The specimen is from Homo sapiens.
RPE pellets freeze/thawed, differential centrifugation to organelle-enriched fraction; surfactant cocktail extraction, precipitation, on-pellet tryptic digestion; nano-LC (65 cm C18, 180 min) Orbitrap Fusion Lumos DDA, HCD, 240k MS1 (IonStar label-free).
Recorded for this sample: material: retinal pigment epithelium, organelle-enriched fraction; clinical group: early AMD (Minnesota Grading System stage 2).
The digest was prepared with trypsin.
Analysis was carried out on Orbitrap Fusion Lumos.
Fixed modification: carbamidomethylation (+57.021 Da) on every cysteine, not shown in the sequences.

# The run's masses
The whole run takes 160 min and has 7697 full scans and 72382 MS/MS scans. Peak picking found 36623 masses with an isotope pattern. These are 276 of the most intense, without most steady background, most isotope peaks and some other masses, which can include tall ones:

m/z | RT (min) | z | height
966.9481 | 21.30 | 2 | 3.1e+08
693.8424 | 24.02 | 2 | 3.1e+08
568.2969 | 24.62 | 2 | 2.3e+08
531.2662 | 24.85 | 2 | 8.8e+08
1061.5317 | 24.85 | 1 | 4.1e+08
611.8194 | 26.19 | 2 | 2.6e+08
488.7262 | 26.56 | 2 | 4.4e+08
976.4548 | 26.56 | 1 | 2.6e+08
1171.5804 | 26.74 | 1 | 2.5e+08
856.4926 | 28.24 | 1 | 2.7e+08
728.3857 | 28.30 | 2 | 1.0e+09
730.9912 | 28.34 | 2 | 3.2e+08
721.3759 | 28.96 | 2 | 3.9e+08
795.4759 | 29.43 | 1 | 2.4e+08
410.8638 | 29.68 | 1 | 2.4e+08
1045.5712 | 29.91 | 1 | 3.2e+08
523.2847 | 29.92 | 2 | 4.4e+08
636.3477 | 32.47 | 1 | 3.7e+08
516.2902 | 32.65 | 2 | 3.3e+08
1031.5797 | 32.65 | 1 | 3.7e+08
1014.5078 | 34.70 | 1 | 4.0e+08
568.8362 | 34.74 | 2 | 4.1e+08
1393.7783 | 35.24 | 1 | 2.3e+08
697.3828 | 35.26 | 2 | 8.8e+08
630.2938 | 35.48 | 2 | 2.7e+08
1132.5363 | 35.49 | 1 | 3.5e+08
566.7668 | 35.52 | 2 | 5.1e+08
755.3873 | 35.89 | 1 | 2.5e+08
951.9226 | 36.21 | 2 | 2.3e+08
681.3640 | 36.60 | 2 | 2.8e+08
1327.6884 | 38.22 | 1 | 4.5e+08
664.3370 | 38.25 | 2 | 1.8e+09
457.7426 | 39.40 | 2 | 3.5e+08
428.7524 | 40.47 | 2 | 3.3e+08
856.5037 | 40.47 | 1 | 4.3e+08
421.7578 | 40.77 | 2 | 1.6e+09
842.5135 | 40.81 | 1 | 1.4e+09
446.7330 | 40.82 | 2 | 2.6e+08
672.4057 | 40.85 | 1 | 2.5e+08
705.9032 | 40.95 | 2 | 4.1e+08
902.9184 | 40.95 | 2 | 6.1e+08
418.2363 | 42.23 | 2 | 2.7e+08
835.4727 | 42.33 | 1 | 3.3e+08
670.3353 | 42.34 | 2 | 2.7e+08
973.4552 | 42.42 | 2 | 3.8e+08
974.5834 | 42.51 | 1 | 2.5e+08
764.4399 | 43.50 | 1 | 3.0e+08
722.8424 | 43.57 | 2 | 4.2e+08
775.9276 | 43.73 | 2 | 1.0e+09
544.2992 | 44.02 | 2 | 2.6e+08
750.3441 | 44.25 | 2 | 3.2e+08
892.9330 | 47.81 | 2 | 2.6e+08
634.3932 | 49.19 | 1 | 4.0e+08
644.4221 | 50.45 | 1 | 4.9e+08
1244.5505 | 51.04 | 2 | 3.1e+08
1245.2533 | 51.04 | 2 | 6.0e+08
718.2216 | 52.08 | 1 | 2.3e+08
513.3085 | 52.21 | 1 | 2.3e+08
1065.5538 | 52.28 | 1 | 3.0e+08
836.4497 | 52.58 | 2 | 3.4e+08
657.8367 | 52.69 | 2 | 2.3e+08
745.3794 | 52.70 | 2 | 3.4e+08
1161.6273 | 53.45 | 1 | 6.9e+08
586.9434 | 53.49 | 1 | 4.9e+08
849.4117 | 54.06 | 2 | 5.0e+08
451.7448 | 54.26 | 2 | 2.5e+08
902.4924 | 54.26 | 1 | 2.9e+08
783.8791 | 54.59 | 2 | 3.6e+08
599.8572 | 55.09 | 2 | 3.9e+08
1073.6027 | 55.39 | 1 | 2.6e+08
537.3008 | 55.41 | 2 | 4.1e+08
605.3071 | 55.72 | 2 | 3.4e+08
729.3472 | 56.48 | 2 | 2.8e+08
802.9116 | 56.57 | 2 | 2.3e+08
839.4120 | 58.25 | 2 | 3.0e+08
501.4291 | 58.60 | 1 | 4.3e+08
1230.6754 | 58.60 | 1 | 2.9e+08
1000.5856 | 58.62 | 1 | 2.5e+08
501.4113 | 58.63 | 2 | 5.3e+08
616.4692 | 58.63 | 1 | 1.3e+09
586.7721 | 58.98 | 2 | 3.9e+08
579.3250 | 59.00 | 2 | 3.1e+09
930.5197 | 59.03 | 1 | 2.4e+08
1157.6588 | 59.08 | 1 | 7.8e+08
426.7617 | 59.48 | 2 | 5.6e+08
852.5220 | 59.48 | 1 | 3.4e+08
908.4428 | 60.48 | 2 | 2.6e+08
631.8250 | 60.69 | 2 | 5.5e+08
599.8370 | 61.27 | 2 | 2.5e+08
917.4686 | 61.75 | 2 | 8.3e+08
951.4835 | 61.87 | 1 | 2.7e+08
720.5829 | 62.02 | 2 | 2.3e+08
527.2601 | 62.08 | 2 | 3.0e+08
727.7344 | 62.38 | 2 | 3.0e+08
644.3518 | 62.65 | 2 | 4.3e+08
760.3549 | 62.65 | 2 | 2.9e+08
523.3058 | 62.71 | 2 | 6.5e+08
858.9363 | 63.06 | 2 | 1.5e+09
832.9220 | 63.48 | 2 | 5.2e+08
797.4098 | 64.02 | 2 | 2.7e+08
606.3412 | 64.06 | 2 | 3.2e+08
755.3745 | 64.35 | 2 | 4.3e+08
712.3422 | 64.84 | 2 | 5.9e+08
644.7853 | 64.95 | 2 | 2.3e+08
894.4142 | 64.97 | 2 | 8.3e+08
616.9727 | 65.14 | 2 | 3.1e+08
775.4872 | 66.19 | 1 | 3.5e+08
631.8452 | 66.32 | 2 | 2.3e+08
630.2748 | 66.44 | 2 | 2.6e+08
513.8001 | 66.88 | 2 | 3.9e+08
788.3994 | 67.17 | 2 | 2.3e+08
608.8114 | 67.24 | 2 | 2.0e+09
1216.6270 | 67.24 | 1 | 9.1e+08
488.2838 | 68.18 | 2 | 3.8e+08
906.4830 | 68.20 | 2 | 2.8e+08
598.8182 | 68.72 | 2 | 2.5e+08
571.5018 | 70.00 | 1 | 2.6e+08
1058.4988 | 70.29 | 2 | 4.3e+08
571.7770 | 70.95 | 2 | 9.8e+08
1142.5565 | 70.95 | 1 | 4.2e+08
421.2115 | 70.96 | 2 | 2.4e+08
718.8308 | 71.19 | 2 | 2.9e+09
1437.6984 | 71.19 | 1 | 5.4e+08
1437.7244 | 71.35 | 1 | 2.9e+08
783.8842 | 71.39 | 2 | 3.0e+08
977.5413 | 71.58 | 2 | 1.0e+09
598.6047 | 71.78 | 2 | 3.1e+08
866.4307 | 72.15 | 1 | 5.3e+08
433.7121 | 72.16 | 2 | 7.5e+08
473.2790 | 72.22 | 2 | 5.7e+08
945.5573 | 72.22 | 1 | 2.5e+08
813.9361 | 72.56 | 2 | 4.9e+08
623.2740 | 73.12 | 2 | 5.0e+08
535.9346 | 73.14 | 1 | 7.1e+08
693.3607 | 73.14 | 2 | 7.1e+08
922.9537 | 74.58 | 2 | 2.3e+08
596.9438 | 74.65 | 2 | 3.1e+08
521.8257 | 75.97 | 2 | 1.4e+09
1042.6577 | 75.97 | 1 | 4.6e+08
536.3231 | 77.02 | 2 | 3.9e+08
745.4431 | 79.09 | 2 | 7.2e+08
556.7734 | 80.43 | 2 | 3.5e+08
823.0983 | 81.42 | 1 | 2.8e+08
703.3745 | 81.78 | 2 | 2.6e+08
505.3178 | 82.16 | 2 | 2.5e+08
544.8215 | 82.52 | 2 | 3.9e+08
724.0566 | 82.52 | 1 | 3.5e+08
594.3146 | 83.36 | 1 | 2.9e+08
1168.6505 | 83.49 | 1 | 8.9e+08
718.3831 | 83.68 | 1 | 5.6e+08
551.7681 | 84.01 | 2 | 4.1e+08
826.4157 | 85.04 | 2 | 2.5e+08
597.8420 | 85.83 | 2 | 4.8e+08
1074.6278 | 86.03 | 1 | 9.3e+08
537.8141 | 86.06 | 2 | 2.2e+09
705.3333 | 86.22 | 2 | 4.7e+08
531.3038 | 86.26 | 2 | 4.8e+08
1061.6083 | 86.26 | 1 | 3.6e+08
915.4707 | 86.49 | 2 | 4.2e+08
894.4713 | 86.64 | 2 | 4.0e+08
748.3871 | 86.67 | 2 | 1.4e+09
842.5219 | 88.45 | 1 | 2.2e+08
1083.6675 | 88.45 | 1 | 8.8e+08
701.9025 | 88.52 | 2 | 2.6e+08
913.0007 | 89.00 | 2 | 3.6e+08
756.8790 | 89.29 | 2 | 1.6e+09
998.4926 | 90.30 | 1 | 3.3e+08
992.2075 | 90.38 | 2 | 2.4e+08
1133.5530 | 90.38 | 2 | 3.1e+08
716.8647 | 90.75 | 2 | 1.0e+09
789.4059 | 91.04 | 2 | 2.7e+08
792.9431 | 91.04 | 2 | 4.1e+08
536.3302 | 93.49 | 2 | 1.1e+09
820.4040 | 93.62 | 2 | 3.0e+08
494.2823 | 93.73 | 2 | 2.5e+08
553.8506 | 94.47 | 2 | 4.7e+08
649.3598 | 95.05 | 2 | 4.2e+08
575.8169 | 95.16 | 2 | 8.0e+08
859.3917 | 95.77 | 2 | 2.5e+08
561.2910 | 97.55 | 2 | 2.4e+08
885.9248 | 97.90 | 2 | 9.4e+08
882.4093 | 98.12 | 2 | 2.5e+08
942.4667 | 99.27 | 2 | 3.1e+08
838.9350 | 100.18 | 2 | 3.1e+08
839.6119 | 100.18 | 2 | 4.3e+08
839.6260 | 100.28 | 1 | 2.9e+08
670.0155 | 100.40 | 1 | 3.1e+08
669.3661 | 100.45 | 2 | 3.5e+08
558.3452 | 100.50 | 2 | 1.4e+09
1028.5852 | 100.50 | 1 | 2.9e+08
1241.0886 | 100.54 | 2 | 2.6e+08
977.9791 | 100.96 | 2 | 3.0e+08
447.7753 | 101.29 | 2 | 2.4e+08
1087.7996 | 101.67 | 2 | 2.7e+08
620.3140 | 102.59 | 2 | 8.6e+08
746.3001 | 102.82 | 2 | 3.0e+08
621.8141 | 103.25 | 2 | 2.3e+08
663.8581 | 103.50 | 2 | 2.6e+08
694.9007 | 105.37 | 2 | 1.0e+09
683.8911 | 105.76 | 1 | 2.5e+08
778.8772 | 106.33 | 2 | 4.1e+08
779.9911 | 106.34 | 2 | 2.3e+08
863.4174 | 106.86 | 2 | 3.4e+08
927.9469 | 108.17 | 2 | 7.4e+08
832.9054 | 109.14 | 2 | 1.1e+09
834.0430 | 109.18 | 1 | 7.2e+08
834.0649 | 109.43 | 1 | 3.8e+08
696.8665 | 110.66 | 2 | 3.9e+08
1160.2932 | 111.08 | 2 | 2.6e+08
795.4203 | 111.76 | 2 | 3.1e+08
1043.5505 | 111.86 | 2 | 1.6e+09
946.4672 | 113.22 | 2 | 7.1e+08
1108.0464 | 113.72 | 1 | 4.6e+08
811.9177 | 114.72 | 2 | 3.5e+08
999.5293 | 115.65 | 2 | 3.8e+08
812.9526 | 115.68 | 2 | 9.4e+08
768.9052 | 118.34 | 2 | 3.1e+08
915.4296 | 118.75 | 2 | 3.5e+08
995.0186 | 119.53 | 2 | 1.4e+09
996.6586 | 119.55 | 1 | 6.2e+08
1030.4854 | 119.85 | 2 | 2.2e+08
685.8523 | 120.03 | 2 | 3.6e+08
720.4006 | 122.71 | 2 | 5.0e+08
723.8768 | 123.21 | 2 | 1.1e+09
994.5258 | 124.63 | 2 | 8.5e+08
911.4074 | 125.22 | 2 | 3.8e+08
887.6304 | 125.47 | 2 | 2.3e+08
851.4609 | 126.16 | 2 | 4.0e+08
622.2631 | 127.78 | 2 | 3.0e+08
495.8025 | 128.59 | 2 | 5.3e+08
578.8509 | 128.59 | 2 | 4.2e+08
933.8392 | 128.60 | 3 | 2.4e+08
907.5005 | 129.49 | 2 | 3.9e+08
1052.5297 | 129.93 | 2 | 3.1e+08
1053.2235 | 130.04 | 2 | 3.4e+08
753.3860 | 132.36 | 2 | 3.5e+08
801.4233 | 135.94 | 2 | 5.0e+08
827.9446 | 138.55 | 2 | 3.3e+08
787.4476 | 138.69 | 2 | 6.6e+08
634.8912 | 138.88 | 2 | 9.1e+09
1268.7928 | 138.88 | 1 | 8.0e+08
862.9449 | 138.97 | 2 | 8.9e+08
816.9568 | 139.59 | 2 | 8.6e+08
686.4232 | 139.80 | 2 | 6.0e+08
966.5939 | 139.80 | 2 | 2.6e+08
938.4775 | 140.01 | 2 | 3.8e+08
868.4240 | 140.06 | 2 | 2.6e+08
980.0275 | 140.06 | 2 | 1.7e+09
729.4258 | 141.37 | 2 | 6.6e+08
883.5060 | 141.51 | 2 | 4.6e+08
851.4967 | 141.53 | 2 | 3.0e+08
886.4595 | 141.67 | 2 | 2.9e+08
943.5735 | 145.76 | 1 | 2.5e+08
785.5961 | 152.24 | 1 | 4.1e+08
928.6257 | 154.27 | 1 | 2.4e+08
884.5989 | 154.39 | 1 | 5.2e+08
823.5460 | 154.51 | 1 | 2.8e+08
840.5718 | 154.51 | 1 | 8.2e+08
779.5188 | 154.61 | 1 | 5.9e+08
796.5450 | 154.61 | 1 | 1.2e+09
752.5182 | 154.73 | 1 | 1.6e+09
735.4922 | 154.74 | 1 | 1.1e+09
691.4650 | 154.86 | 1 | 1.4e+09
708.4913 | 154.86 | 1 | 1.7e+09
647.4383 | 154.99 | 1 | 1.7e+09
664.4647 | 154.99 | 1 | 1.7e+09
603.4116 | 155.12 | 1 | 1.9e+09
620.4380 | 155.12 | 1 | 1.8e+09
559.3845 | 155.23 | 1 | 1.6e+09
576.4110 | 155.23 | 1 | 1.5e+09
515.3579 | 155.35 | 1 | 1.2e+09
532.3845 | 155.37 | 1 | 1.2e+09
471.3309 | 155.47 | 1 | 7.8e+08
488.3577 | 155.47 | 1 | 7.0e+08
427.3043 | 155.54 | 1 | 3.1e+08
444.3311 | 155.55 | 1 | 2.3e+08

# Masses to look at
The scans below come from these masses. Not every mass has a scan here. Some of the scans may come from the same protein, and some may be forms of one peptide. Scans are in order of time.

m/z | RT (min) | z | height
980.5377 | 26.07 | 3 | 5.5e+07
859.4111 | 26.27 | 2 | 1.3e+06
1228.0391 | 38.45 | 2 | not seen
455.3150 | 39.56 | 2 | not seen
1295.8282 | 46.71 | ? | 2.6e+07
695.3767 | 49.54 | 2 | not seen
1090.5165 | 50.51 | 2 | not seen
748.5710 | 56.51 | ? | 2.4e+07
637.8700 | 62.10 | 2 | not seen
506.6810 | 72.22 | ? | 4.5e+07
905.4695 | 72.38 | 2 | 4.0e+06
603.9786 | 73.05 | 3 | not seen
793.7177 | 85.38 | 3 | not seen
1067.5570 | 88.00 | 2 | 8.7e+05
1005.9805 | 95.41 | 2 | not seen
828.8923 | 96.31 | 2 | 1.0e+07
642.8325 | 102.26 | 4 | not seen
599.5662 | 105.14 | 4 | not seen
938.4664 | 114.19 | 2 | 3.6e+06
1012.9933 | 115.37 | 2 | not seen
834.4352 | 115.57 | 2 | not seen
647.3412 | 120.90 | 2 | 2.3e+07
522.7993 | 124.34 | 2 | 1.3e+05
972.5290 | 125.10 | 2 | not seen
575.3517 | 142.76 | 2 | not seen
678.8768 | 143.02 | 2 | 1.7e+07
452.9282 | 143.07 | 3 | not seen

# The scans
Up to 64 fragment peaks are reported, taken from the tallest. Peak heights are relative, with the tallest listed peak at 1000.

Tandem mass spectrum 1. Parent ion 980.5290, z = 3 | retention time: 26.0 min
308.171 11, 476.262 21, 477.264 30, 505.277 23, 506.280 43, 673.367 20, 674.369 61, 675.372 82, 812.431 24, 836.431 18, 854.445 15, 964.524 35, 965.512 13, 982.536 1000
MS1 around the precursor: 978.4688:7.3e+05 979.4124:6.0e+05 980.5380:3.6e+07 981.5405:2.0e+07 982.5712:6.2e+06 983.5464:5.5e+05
Assigned peaks:
m/z 982.536: y(19) 2+
Shortlist: {"MRLAVLFSGALLGLLAAQGTGNDCPHKK isolated at M+1": 0.60}
Protein: Macrosialin (CD68, P34810), if the peptide is right

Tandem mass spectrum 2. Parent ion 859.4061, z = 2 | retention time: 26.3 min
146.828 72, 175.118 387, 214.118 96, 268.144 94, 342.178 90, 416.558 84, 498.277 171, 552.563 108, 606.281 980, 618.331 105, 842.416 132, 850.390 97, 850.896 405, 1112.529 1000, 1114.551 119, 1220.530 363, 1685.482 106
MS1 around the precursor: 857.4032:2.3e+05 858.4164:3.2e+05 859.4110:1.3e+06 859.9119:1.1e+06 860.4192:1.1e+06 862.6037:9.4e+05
Assigned peaks:
m/z 175.118: y(1) +R
m/z 606.281: y(4) +HMY
m/z 1220.530: y(10)
m/z 214.118: b(2) +NV
m/z 342.178: b(3) +Q
m/z 498.277: b(4) +R
m/z 1112.529: b(10)
m/z 850.896: parent-NH3 2+
Shortlist: {"NVQRPESVSDHMYR": 0.90}
Protein: 5'-deoxynucleotidase HDDC2 (HDDC2, Q7Z4H3)

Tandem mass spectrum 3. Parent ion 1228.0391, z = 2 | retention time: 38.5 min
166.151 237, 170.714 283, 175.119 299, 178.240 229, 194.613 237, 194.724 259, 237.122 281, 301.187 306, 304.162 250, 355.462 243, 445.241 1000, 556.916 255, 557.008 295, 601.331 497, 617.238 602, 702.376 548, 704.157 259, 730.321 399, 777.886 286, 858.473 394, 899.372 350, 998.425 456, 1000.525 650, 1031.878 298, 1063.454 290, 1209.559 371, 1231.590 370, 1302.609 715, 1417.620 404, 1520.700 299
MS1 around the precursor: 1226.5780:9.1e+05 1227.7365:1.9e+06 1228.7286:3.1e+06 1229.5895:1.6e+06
Assigned peaks:
m/z 301.187: y(3) +PGK
m/z 445.241: y(5) +SG
m/z 601.331: y(7) +GV
m/z 702.376: y(8) +T
m/z 858.473: y(10) +GV
m/z 1231.590: y(13) +EEN[+0.9840]
m/z 1302.609: y(14) +A
m/z 1417.620: y(15) +D
m/z 237.122: a(2)
Shortlist: {"TYASTEQEQDAEEN[+0.9840]GVTGVSGPGK": 0.85}
Protein: Multidrug resistance-associated protein 1 (ABCC1, P33527)

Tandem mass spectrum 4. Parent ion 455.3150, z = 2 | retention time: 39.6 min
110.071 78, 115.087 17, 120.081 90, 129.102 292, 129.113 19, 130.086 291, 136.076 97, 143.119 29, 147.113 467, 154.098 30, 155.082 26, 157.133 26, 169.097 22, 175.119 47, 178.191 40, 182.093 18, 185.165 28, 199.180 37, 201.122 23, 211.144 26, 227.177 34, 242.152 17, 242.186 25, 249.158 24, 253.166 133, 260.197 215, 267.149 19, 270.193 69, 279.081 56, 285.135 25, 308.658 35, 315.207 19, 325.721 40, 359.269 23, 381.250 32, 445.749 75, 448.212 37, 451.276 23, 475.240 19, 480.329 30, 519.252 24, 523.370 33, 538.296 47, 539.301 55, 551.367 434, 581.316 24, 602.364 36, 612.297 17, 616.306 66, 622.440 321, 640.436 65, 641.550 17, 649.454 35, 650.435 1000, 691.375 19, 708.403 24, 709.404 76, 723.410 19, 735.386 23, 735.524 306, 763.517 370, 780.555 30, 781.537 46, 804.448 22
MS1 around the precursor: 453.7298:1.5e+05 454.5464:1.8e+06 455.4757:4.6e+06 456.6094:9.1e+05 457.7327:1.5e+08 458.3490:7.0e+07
Assigned peaks:
m/z 147.113: y(1) +K
m/z 260.197: y(2) +I
m/z 359.269: y(3) +V
m/z 640.436: y(6) +PIA
m/z 270.193: b(2) +LR
m/z 480.329: b(4) +PI
m/z 551.367: b(5) +A
m/z 650.435: b(6) +V
m/z 325.721: b(6) 2+
m/z 763.517: b(7) +I
m/z 129.102: y(1)-H2O
m/z 130.086: y(1)-NH3
m/z 242.186: y(2)-H2O
m/z 253.166: b(2)-NH3
m/z 523.370: a(5)
m/z 622.440: a(6)
m/z 735.524: a(7)
m/z 211.144: PI internal
m/z 381.250: PIAV internal
m/z 129.113: imm. R
Shortlist: {"LRPIAVIK": 0.99}
Protein: RNA-splicing ligase RtcB homolog (RTCB, Q9Y3I0)

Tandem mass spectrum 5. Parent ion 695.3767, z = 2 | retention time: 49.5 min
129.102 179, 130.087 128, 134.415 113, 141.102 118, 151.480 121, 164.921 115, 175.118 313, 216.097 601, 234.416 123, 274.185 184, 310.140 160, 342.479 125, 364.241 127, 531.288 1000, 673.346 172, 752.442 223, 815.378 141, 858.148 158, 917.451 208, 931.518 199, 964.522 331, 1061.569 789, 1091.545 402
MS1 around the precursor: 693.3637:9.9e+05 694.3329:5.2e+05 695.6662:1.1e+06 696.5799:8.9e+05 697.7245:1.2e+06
Assigned peaks:
m/z 175.118: y(1) +R
m/z 274.185: y(2) +V
m/z 752.442: y(6)
m/z 964.522: y(8) +PD
m/z 1061.569: y(9) +P
m/z 531.288: y(9) 2+
m/z 216.097: b(2) +TN
m/z 310.140: PPD internal
Shortlist: {"TNLPPDHLVEVR": 0.99}
Protein: Oxysterol-binding protein-related protein 11 (OSBPL11, Q9BXB4)

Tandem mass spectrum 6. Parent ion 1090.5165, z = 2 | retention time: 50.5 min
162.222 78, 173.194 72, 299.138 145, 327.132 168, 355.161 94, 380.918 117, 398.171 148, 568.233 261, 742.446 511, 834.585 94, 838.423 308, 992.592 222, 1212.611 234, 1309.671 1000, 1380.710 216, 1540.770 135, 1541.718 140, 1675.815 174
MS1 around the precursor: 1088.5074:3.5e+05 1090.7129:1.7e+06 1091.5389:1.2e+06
Assigned peaks:
m/z 742.446: y(6)
m/z 1212.611: y(11)
m/z 1309.671: y(12) +P
m/z 1380.710: y(13) +A
m/z 327.132: b(2) +YY
m/z 398.171: b(3) +A
m/z 299.138: a(2)
m/z 355.161: PEQ internal
m/z 568.233: PPGNSD internal
Shortlist: {"YYAELCAPPGNSDPEQLKK": 0.90}
Protein: Phosphopentomutase (PGM2, Q96G03)

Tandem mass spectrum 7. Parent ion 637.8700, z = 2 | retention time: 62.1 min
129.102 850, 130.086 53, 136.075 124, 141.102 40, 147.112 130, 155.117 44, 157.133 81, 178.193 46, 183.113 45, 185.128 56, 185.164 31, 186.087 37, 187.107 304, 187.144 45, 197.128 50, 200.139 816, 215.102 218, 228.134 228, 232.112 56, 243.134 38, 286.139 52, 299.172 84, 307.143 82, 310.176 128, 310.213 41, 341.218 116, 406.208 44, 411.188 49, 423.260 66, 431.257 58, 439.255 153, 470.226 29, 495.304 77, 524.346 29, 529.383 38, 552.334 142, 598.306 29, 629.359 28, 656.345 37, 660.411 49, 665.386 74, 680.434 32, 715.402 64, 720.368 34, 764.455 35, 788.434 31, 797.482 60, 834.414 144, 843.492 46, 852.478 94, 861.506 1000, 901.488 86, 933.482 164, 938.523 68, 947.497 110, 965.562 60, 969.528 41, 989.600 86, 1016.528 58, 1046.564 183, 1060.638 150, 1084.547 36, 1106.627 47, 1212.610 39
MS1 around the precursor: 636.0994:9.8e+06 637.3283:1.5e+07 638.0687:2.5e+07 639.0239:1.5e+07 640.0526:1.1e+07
Assigned peaks:
m/z 147.112: y(1) +K
m/z 310.176: y(2) +Y
m/z 423.260: y(3) +L
m/z 665.386: y(5) +IE
m/z 764.455: y(6) +V
m/z 861.506: y(7) +P
m/z 431.257: y(7) 2+
m/z 989.600: y(8) +K
m/z 495.304: y(8) 2+
m/z 1060.638: y(9) +A
m/z 215.102: b(2) +DV
m/z 286.139: b(3) +A
m/z 852.478: b(8)
m/z 965.562: b(9) +L
m/z 129.102: y(1)-H2O
m/z 130.086: y(1)-NH3
m/z 843.492: y(7)-H2O
m/z 187.107: a(2)
m/z 629.359: parent-NH3 2+
m/z 310.213: PVI internal
m/z 439.255: PVIE internal
m/z 715.402: PVIELY internal
m/z 136.075: imm. Y
Shortlist: {"DVAKPVIELYK": 0.99}
Protein: Adenylate kinase 4, mitochondrial (AK4, P27144)

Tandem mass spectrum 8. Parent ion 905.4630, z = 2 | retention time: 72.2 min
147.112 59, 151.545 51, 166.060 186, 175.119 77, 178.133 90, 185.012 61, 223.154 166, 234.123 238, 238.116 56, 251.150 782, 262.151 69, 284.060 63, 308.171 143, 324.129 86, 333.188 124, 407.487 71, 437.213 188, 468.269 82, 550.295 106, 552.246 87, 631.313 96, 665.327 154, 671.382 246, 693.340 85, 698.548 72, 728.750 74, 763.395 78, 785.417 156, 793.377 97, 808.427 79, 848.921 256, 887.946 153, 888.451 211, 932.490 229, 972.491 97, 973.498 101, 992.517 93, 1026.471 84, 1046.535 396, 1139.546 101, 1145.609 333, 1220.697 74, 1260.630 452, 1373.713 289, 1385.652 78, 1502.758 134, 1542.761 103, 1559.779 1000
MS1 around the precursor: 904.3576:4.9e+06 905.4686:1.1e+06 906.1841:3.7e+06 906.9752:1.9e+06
Assigned peaks:
m/z 175.119: y(1) +R
m/z 262.151: y(2) +S
m/z 333.188: y(3) +A
m/z 671.382: y(6) +PQL
m/z 932.490: y(8) +FN
m/z 1046.535: y(9) +N
m/z 1145.609: y(10) +V
m/z 1260.630: y(11) +D
m/z 1373.713: y(12) +L
m/z 1502.758: y(13) +E
m/z 1559.779: y(14) +G
m/z 848.921: y(15) 2+ +H
m/z 251.150: b(2) +LH
m/z 308.171: b(3) +G
m/z 437.213: b(4) +E
m/z 550.295: b(5) +L
m/z 665.327: b(6) +D
m/z 1139.546: b(10)
m/z 1542.761: y(14)-NH3
m/z 223.154: a(2)
m/z 324.129: HGE internal
Shortlist: {"LHGELDVNFNPQLASR": 0.99}
Protein: Rab effector MyRIP (MYRIP, Q8NFW9)

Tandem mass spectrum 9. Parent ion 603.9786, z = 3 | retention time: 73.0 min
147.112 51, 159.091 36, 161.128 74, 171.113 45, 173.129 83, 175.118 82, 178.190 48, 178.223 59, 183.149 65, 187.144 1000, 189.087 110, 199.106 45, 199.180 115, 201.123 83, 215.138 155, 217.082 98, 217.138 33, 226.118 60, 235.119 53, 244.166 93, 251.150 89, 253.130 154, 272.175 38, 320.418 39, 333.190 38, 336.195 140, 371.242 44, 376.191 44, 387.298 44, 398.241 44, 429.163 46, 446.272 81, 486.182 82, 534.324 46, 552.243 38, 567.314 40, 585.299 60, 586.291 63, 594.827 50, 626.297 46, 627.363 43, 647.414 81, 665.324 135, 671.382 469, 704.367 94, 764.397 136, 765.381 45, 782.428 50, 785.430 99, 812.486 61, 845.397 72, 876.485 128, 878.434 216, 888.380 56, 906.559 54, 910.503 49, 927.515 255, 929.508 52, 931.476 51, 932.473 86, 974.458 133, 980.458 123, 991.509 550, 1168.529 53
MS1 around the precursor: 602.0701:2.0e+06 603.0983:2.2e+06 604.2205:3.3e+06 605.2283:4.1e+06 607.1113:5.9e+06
Same neutral mass as scan 8, in a different charge state. The peaks in common include that scan's b(2), b(6), y(1), y(3) and y(6).
Assigned peaks:
m/z 175.118: y(1) +R
m/z 333.190: y(3) +AS
m/z 446.272: y(4) +L
m/z 671.382: y(6) +PQ
m/z 336.195: y(6) 2+
m/z 785.430: y(7) +N
m/z 251.150: b(2) +LH
m/z 665.324: b(6)
m/z 764.397: b(7) +V
m/z 878.434: b(8) +N
Shortlist: {"LHGELDVNFNPQLASR": 0.99}
Protein: Rab effector MyRIP (MYRIP, Q8NFW9)

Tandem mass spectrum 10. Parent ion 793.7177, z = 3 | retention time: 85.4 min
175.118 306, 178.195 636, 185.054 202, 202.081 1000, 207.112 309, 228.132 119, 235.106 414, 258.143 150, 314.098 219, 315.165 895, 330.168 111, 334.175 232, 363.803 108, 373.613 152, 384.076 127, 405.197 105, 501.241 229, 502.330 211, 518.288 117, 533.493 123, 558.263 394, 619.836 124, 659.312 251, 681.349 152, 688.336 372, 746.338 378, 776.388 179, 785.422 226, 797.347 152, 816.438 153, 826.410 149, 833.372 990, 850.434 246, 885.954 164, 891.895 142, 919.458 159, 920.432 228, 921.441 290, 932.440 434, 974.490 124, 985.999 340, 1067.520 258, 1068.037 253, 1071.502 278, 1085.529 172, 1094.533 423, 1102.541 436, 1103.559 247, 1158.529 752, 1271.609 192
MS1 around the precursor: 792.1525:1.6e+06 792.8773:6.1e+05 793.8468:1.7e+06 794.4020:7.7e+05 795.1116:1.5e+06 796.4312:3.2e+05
Assigned peaks:
m/z 175.118: y(1) +R
m/z 501.241: y(5)
m/z 558.263: y(6) +G
m/z 659.312: y(7) +T
m/z 746.338: y(8) +S
m/z 833.372: y(9) +S
m/z 932.440: y(10) +V
m/z 1102.541: y(12) +GL
m/z 235.106: b(2) +SF
m/z 334.175: b(3) +V
m/z 1085.529: y(12)-NH3
m/z 207.112: a(2)
m/z 228.132: GVA internal
m/z 258.143: VAS internal
Shortlist: {"SFVASNDEGVATVGLVSSTGPGGDR": 0.90}
Protein: Plexin-B2 (PLXNB2, O15031)

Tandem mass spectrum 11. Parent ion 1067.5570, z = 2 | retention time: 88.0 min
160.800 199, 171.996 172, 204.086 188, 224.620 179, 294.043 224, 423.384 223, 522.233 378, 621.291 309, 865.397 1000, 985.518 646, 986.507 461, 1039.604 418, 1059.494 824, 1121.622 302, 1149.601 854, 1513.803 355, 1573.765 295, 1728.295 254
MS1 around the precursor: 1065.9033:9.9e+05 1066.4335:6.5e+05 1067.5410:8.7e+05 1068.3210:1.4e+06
Assigned peaks:
m/z 522.233: y(5)
m/z 621.291: y(6) +V
m/z 985.518: y(10)
m/z 1149.601: b(10)
m/z 1513.803: b(14)
Shortlist: {"ARPYLFSNSLPPAVVGCASK": 0.60}
Protein: 2-amino-3-ketobutyrate coenzyme A ligase, mitochondrial (GCAT, O75600), if the peptide is right

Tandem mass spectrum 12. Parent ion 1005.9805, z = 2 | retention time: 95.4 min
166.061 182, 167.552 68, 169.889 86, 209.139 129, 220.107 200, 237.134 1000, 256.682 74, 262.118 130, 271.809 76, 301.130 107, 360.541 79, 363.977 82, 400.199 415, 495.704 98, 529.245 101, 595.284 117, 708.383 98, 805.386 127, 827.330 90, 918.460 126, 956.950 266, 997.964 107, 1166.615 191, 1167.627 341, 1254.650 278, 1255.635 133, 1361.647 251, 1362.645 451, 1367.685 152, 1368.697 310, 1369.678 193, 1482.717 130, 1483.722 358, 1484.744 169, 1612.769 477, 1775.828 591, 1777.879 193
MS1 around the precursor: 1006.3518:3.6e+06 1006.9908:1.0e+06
Assigned peaks:
m/z 595.284: y(5)
m/z 708.383: y(6) +I
m/z 1166.615: y(10)
m/z 1368.697: y(12) +N[+0.9840]S
m/z 1482.717: y(13) +N
m/z 237.134: b(2) +VH
m/z 400.199: b(3) +Y
m/z 529.245: b(4) +E
m/z 827.330: b(7)-H2O
m/z 209.139: a(2)
Shortlist: {"VHYENN[+0.9840]SPFLTITSMTR": 0.35}
Protein: Dolichyl-diphosphooligosaccharide--protein glycosyltransferase subunit 1 (RPN1, P04843), if the peptide is right

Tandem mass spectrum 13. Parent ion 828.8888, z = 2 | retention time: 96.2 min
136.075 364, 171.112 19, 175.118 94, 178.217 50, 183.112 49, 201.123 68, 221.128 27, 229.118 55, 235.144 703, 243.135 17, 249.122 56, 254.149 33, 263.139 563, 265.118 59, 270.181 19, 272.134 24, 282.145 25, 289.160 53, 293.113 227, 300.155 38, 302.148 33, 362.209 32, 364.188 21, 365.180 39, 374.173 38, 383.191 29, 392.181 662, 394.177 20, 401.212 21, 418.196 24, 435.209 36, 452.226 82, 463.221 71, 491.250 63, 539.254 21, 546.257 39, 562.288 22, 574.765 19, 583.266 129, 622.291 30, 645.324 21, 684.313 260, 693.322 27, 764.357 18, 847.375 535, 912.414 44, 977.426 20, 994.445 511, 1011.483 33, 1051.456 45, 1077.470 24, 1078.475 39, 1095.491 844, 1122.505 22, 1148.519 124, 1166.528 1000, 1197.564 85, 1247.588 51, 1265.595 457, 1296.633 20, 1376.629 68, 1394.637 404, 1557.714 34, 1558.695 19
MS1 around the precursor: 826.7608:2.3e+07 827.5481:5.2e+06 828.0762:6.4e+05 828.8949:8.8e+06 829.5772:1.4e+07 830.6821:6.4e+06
Assigned peaks:
m/z 175.118: y(1) +R
m/z 289.160: y(2) +N
m/z 452.226: y(3) +Y
m/z 583.266: y(4) +M
m/z 684.313: y(5) +T
m/z 847.375: y(6) +Y
m/z 994.445: y(7) +F
m/z 1095.491: y(8) +T
m/z 1166.528: y(9) +A
m/z 1265.595: y(10) +V
m/z 1394.637: y(11) +E
m/z 1557.714: y(12) +Y
m/z 263.139: b(2) +VY
m/z 392.181: b(3) +E
m/z 491.250: b(4) +V
m/z 562.288: b(5) +A
m/z 272.134: y(2)-NH3
m/z 977.426: y(7)-NH3
m/z 1078.475: y(8)-NH3
m/z 1148.519: y(9)-H2O
m/z 574.765: y(9)-H2O 2+
m/z 1247.588: y(10)-H2O
m/z 1376.629: y(11)-H2O
m/z 374.173: b(3)-H2O
m/z 645.324: b(6)-H2O
m/z 235.144: a(2)
m/z 364.188: a(3)
m/z 171.112: VA internal
m/z 201.123: EV-CO internal
m/z 229.118: EV internal
m/z 265.118: YT internal
m/z 282.145: EVA-H2O internal
m/z 293.113: YE internal
m/z 300.155: EVA internal
m/z 463.221: YEVA internal
m/z 136.075: imm. Y
Shortlist: {"VYEVATFYTMYNR": 0.99}
Protein: NADH dehydrogenase [ubiquinone] flavoprotein 2, mitochondrial (NDUFV2, P19404)
Another precursor seems to contribute: TFLVWVNEEDHLR/2 at m/z 829.42, with b(2) 249.122, b(3) 362.209, y(7) 912.414, y(8) 1011.483, y(9) 1197.564, y(10) 1296.633

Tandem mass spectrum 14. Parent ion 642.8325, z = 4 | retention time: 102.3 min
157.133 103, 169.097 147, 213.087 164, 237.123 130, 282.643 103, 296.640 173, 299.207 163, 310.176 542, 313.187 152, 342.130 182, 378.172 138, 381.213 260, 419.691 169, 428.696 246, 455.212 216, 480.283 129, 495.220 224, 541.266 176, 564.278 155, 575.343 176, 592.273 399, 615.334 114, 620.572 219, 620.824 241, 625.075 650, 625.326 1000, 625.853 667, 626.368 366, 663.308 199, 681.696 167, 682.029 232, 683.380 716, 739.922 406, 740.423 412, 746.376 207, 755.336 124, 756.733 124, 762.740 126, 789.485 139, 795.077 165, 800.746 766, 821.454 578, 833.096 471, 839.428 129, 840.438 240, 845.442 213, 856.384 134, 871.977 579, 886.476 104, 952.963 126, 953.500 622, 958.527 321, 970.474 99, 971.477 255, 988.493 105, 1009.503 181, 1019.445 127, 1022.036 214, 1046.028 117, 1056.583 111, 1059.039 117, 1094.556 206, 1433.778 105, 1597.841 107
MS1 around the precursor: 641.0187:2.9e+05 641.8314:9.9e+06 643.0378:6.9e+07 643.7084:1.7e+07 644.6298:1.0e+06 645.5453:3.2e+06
Assigned peaks:
m/z 310.176: y(2) +YK
m/z 381.213: y(3) +A
m/z 480.283: y(4) +V
m/z 789.485: y(7) +PVI
m/z 575.343: y(10) 2+ +FGR
m/z 683.380: y(12) 2+ +DT
m/z 739.922: y(13) 2+ +L
m/z 821.454: y(14) 2+ +Y
m/z 871.977: y(15) 2+ +T
m/z 953.500: y(16) 2+ +Y
m/z 1022.036: y(17) 2+ +H
m/z 681.696: y(17) 3+
m/z 800.746: y(20) 3+ +DEL
m/z 833.096: y(21) 3+ +P
m/z 625.075: y(21) 4+
m/z 169.097: b(2) +AP
m/z 663.308: b(6)
m/z 1094.556: b(19) 2+
m/z 455.212: b(8)-H2O 2+
m/z 213.087: PD internal
m/z 342.130: PDE internal
m/z 495.220: DELH internal
m/z 541.266: YTYL internal
m/z 592.273: PDELH internal
m/z 755.336: PDELHY internal
m/z 625.326: y(21) 4+ iso1
m/z 682.029: y(17) 3+ iso1
m/z 740.423: y(13) 2+ iso1
Shortlist: {"APDELHYTYLDTFGRPVIVAYK": 0.99}
Protein: Dolichyl-diphosphooligosaccharide--protein glycosyltransferase subunit 1 (RPN1, P04843)

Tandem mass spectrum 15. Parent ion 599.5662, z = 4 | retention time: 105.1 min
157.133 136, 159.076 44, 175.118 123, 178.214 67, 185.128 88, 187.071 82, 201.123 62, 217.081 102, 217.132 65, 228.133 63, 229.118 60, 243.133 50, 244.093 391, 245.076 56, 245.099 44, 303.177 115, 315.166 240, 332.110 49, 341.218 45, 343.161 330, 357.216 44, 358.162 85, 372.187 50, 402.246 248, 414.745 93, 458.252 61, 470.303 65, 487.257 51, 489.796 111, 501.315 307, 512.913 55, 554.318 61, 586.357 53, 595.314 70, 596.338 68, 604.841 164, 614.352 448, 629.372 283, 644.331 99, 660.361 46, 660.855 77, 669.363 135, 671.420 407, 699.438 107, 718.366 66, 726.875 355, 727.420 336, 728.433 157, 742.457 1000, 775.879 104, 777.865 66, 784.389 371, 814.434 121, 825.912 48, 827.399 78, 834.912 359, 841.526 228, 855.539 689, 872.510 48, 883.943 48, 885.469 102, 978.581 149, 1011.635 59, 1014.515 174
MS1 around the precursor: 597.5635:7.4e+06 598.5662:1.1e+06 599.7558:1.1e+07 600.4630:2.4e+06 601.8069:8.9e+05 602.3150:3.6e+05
Assigned peaks:
m/z 175.118: y(1) +R
m/z 303.177: y(2) +Q
m/z 402.246: y(3) +V
m/z 501.315: y(4) +V
m/z 629.372: y(5) +Q
m/z 742.457: y(6) +L
m/z 841.526: y(7) +V
m/z 978.581: y(8) +H
m/z 489.796: y(8) 2+
m/z 554.318: y(9) 2+ +E
m/z 604.841: y(10) 2+ +T
m/z 669.363: y(11) 2+ +E
m/z 726.875: y(12) 2+ +D
m/z 784.389: y(13) 2+ +D
m/z 834.912: y(14) 2+ +T
m/z 357.216: b(3) +KLD
m/z 614.352: b(6) +LSG
m/z 414.745: b(8) 2+ +LT
m/z 777.865: b(14) 2+
m/z 827.399: b(15) 2+ +V
m/z 883.943: b(16) 2+ +L
m/z 660.361: y(11)-H2O 2+
m/z 660.855: y(11)-NH3 2+
m/z 718.366: y(12)-NH3 2+
m/z 775.879: y(13)-NH3 2+
m/z 825.912: y(14)-H2O 2+
m/z 596.338: b(6)-H2O
m/z 586.357: a(6)
m/z 595.314: parent-NH3 4+
m/z 201.123: LS internal
m/z 217.081: TD internal
m/z 228.133: QV internal
m/z 229.118: LD internal
m/z 245.076: DE internal
m/z 332.110: TDD internal
m/z 341.218: VLQ internal
Shortlist: {"KLDLSGLTDDETEHVLQVVQR": 0.99}
Protein: Rab effector MyRIP (MYRIP, Q8NFW9)

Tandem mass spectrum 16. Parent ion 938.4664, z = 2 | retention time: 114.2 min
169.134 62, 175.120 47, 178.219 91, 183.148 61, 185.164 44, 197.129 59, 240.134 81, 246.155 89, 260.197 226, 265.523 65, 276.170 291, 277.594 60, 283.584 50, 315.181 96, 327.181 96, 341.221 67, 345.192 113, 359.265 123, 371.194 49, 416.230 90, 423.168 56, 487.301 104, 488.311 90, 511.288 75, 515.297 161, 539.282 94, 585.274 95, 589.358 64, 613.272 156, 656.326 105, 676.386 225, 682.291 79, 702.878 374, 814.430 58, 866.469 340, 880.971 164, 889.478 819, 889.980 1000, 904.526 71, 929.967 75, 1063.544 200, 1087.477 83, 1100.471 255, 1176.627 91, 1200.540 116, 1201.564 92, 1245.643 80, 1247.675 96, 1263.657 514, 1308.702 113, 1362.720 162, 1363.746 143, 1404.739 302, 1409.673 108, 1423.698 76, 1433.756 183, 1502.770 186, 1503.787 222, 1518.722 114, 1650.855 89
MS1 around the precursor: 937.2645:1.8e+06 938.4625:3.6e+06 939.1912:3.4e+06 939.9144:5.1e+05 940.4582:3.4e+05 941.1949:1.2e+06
Assigned peaks:
m/z 260.197: y(2) +LK
m/z 359.265: y(3) +V
m/z 488.311: y(4) +E
m/z 589.358: y(5) +T
m/z 676.386: y(6) +S
m/z 1063.544: y(9) +CNI
m/z 1176.627: y(10) +L
m/z 1263.657: y(11) +S
m/z 1362.720: y(12) +V
m/z 1433.756: y(13) +A
m/z 276.170: b(2) +KF
m/z 613.272: b(5) +S[+79.9663]AV
m/z 1200.540: b(10)
m/z 1245.643: y(11)-H2O
m/z 1502.770: y(14)-H3PO4
m/z 345.192: b(3)-H3PO4
m/z 416.230: b(4)-H3PO4
m/z 515.297: b(5)-H3PO4
m/z 682.291: b(6)-H2O
m/z 585.274: a(5)
m/z 889.478: parent-H3PO4 2+
m/z 889.980: parent-H3PO4 2+ iso1
Shortlist: {"KFS[+79.9663]AVSLCNISTEVLK": 0.98}
Protein: Rab effector MyRIP (MYRIP, Q8NFW9)

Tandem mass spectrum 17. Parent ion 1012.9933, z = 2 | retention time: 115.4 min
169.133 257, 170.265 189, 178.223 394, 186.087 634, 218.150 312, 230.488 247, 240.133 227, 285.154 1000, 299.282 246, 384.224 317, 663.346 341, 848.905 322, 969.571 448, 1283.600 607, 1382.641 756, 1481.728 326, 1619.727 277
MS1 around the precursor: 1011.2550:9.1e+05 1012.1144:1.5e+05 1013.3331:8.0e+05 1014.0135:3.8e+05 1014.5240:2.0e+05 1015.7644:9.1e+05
Assigned peaks:
m/z 1283.600: y(11)
m/z 1382.641: y(12) +V
m/z 1481.728: y(13) +V
m/z 186.087: b(2) +AN
m/z 285.154: b(3) +V
m/z 384.224: b(4) +V
m/z 1619.727: b(15)-NH3
Shortlist: {"ANVVCVVYDVSEEATIEK": 0.90}
Protein: Mitochondrial Rho GTPase 2 (RHOT2, Q8IXI1)

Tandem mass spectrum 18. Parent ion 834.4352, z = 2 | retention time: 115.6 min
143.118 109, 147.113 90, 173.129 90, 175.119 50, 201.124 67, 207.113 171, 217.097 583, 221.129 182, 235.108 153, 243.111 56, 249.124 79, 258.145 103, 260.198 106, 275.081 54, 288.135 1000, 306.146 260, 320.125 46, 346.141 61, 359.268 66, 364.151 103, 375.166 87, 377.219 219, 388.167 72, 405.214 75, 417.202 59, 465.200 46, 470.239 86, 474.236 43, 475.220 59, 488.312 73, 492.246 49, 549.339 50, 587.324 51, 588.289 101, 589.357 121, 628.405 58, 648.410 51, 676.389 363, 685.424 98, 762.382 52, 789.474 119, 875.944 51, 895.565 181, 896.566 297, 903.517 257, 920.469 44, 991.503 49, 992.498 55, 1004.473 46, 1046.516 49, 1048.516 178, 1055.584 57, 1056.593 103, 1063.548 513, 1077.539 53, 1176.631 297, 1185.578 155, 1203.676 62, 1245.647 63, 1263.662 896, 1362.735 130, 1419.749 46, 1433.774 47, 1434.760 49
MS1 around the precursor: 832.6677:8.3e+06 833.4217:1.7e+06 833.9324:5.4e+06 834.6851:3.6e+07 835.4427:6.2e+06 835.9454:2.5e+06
Compared with scan 16, the neutral mass is about 208.06 Da lighter. Recurring here: that scan's y(4), y(5), y(6), y(9), y(10), y(11), y(12) and y(13). Shifted by that mass: scan 16's b(5) to 405.214 (b(4) here), b(10) to 992.498 (b(9) here).
Assigned peaks:
m/z 147.113: y(1) +K
m/z 260.198: y(2) +L
m/z 359.268: y(3) +V
m/z 488.312: y(4) +E
m/z 589.357: y(5) +T
m/z 676.389: y(6) +S
m/z 789.474: y(7) +I
m/z 903.517: y(8) +N
m/z 1063.548: y(9) +C
m/z 1176.631: y(10) +L
m/z 1263.662: y(11) +S
m/z 1362.735: y(12) +V
m/z 1433.774: y(13) +A
m/z 235.108: b(2) +FS
m/z 306.146: b(3) +A
m/z 405.214: b(4) +V
m/z 492.246: b(5) +S
m/z 992.498: b(9)
m/z 1046.516: y(9)-NH3
m/z 1245.647: y(11)-H2O
m/z 217.097: b(2)-H2O
m/z 288.135: b(3)-H2O
m/z 474.236: b(5)-H2O
m/z 587.324: b(6)-H2O
m/z 207.113: a(2)
m/z 377.219: a(4)
m/z 173.129: SL-CO internal
m/z 201.124: SL internal
m/z 258.145: SAV internal
m/z 275.081: CN internal
m/z 388.167: LCN internal
m/z 417.202: STEV internal
Shortlist: {"FSAVSLCNISTEVLK": 0.99}
Protein: Rab effector MyRIP (MYRIP, Q8NFW9)
Another precursor seems to contribute: TFDTFCPLGPALVTK/2 at m/z 833.93, with b(2) 249.124, b(3) 364.151, b(4) 465.200, y(6) 628.405, y(7) 685.424, y(9) 895.565

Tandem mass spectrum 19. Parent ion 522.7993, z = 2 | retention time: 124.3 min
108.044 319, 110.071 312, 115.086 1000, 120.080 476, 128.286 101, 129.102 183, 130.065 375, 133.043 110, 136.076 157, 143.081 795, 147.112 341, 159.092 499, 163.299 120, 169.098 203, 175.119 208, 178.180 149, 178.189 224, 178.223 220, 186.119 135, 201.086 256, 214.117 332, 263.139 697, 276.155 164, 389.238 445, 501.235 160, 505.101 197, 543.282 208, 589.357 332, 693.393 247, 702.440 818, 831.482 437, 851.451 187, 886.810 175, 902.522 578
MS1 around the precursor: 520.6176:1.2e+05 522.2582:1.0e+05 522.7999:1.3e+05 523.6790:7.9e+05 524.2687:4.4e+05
Assigned peaks:
m/z 147.112: y(1) +K
m/z 276.155: y(2) +E
m/z 389.238: y(3) +L
m/z 589.357: y(5) +SL
m/z 702.440: y(6) +L
m/z 831.482: y(7) +E
m/z 902.522: y(8) +A
m/z 143.081: b(2) +AA
m/z 214.117: b(3) +A
m/z 543.282: b(6) +ELS
m/z 129.102: y(1)-H2O
m/z 115.086: a(2)
m/z 201.086: AE internal
Shortlist: {"AAAELSLLEK": 0.99}
Protein: Eukaryotic translation elongation factor 1 epsilon-1 (EEF1E1, O43324)

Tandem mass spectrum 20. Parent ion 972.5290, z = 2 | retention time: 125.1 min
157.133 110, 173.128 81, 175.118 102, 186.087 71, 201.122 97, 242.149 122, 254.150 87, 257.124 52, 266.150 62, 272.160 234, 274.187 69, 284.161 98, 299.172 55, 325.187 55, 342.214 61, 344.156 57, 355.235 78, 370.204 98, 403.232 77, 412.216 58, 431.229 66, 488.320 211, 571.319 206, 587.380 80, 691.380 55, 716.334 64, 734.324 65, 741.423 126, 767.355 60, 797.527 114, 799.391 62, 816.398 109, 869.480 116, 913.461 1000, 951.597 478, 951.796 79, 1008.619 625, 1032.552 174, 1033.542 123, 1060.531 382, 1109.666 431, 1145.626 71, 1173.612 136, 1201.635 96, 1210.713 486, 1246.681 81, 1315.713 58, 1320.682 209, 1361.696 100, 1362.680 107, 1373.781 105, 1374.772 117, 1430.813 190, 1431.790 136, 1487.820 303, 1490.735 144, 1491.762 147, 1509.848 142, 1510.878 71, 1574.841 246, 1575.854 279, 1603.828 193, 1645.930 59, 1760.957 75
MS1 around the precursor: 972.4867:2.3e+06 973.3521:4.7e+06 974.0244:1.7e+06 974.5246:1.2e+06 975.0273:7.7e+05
Assigned peaks:
m/z 175.118: y(1) +R
m/z 488.320: y(4) +SLL
m/z 587.380: y(5) +V
m/z 797.527: y(7) +PL
m/z 951.597: y(9) +PG
m/z 1008.619: y(10) +G
m/z 1109.666: y(11) +T
m/z 1210.713: y(12) +T
m/z 1373.781: y(13) +Y
m/z 1430.813: y(14) +G
m/z 1487.820: y(15) +G
m/z 1574.841: y(16) +S
m/z 242.149: b(3) +ALG
m/z 299.172: b(4) +G
m/z 370.204: b(5) +A
m/z 716.334: b(9)-H2O
m/z 157.133: a(2)
m/z 342.214: a(5)
m/z 186.087: GGA internal
m/z 1575.854: y(16) iso1
Shortlist: {"ALGGASGGYTTGPGPLVSLLR": 0.99}
Protein: 2-amino-3-ketobutyrate coenzyme A ligase, mitochondrial (GCAT, O75600)

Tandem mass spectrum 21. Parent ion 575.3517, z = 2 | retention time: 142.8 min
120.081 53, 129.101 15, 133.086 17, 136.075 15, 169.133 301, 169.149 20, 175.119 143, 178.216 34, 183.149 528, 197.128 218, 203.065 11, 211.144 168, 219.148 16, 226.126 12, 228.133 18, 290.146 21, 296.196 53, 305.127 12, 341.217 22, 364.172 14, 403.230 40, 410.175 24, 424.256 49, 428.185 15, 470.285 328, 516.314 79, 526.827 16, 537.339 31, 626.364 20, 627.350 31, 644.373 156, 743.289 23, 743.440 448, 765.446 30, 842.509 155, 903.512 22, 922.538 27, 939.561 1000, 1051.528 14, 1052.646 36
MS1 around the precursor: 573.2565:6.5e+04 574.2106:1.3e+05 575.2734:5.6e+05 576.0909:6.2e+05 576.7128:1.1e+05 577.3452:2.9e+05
Assigned peaks:
m/z 175.119: y(1) +R
m/z 290.146: y(2) +D
m/z 403.230: y(3) +L
m/z 516.314: y(4) +L
m/z 644.373: y(5) +Q
m/z 743.440: y(6) +V
m/z 842.509: y(7) +V
m/z 939.561: y(8) +P
m/z 470.285: y(8) 2+
m/z 1052.646: y(9) +L
m/z 526.827: y(9) 2+
m/z 211.144: b(2) +PL
m/z 626.364: y(5)-H2O
m/z 627.350: y(5)-NH3
m/z 922.538: y(8)-NH3
m/z 183.149: a(2)
m/z 169.133: PV-CO internal
m/z 197.128: PV internal
m/z 228.133: VQ internal
m/z 296.196: PVV internal
m/z 341.217: VQL internal
m/z 424.256: PVVQ internal
m/z 537.339: PVVQL internal
Shortlist: {"PLPVVQLLDR": 0.99}
Protein: All-trans-retinol 13,14-reductase (RETSAT, Q6NUM9)

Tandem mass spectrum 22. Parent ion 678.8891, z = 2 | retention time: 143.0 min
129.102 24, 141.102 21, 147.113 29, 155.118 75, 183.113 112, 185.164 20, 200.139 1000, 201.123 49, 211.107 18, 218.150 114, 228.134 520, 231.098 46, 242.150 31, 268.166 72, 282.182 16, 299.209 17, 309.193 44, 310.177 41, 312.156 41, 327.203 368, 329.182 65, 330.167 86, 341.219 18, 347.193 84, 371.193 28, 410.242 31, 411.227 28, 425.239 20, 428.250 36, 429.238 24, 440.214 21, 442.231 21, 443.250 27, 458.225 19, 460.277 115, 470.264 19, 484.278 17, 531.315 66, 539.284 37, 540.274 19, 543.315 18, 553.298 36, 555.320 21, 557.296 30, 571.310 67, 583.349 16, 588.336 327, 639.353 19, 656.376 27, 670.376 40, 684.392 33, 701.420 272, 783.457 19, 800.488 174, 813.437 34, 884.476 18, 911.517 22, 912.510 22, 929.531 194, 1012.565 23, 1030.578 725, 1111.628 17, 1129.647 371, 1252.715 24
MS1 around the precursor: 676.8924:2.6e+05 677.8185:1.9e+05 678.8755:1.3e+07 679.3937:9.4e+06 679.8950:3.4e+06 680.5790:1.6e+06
Assigned peaks:
m/z 147.113: y(1) +K
m/z 218.150: y(2) +A
m/z 347.193: y(3) +E
m/z 460.277: y(4) +L
m/z 531.315: y(5) +A
m/z 588.336: y(6) +G
m/z 701.420: y(7) +L
m/z 800.488: y(8) +V
m/z 929.531: y(9) +E
m/z 1030.578: y(10) +T
m/z 1129.647: y(11) +V
m/z 228.134: b(2) +NL
m/z 327.203: b(3) +V
m/z 428.250: b(4) +T
m/z 557.296: b(5) +E
m/z 129.102: y(1)-H2O
m/z 201.123: y(2)-NH3
m/z 329.182: y(3)-H2O
m/z 330.167: y(3)-NH3
m/z 443.250: y(4)-NH3
m/z 571.310: y(6)-NH3
m/z 684.392: y(7)-NH3
m/z 783.457: y(8)-NH3
m/z 911.517: y(9)-H2O
m/z 912.510: y(9)-NH3
m/z 1012.565: y(10)-H2O
m/z 1111.628: y(11)-H2O
m/z 211.107: b(2)-NH3
m/z 309.193: b(3)-H2O
m/z 310.177: b(3)-NH3
m/z 410.242: b(4)-H2O
m/z 411.227: b(4)-NH3
m/z 539.284: b(5)-H2O
m/z 200.139: a(2)
m/z 299.209: a(3)
m/z 670.376: parent-NH3 2+
m/z 231.098: TE internal
m/z 242.150: LGA internal
m/z 341.219: VLGA internal
m/z 371.193: GALE internal
m/z 429.238: VTEV internal
Shortlist: {"NLVTEVLGALEAK": 0.99}
Protein: Receptor expression-enhancing protein 6 (REEP6, Q96HR9)

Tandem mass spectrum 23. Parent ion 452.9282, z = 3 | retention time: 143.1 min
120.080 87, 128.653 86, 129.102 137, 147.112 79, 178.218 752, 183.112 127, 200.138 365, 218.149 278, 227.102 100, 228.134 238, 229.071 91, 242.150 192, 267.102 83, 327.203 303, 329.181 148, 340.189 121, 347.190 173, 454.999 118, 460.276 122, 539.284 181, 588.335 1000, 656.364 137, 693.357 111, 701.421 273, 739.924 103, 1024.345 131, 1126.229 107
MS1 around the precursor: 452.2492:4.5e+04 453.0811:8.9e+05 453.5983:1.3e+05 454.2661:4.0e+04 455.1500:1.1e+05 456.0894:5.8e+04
The same neutral mass as scan 22, at another charge and at about the same time. Recurring here: scan 22's b(2), b(3), y(1), y(2), y(3), y(4), y(6) and y(7).
Assigned peaks:
m/z 147.112: y(1) +K
m/z 218.149: y(2) +A
m/z 347.190: y(3) +E
m/z 460.276: y(4) +L
m/z 588.335: y(6) +GA
m/z 701.421: y(7) +L
m/z 228.134: b(2) +NL
m/z 327.203: b(3) +V
m/z 656.364: b(6) +TEV
m/z 129.102: y(1)-H2O
m/z 329.181: y(3)-H2O
m/z 539.284: b(5)-H2O
m/z 200.138: a(2)
m/z 242.150: LGA internal
Shortlist: {"NLVTEVLGALEAK": 0.99}
Protein: Receptor expression-enhancing protein 6 (REEP6, Q96HR9)

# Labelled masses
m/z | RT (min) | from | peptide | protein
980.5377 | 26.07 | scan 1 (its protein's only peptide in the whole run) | MRLAVLFSGALLGLLAAQGTGNDCPHKK isolated at M+1 (uncertain) | CD68, if the peptide is right (rests on one peptide)
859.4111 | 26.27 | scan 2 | NVQRPESVSDHMYR | HDDC2
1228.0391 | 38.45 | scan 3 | TYASTEQEQDAEEN[+0.9840]GVTGVSGPGK | ABCC1
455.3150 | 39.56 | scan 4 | LRPIAVIK | RTCB
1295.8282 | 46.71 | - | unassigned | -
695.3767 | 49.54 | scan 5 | TNLPPDHLVEVR | OSBPL11
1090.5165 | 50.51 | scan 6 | YYAELCAPPGNSDPEQLKK | PGM2
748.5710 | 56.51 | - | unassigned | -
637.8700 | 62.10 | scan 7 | DVAKPVIELYK | AK4
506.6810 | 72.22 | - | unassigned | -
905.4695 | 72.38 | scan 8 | LHGELDVNFNPQLASR | MYRIP
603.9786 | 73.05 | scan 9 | LHGELDVNFNPQLASR | MYRIP
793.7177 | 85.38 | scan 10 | SFVASNDEGVATVGLVSSTGPGGDR | PLXNB2
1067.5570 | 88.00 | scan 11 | ARPYLFSNSLPPAVVGCASK (uncertain) | GCAT, if the peptide is right
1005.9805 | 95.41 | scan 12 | VHYENN[+0.9840]SPFLTITSMTR (only a guess) | RPN1, if the peptide is right
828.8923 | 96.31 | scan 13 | VYEVATFYTMYNR | NDUFV2
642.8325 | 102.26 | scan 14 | APDELHYTYLDTFGRPVIVAYK | RPN1
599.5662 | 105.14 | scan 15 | KLDLSGLTDDETEHVLQVVQR | MYRIP
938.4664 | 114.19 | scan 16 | KFS[+79.9663]AVSLCNISTEVLK | MYRIP
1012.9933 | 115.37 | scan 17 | ANVVCVVYDVSEEATIEK | RHOT2
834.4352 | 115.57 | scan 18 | FSAVSLCNISTEVLK | MYRIP
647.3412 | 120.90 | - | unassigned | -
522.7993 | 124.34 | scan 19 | AAAELSLLEK | EEF1E1
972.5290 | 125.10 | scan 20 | ALGGASGGYTTGPGPLVSLLR | GCAT
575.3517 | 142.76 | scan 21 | PLPVVQLLDR | RETSAT
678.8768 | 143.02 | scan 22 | NLVTEVLGALEAK | REEP6
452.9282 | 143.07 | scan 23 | NLVTEVLGALEAK | REEP6

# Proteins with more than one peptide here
- Scans 8, 9, 15, 16 and 18: 4 peptides of Rab effector MyRIP (MYRIP, Q8NFW9). These scans cover residues 4-24, 490-505 and 636-651 of its 859 residues.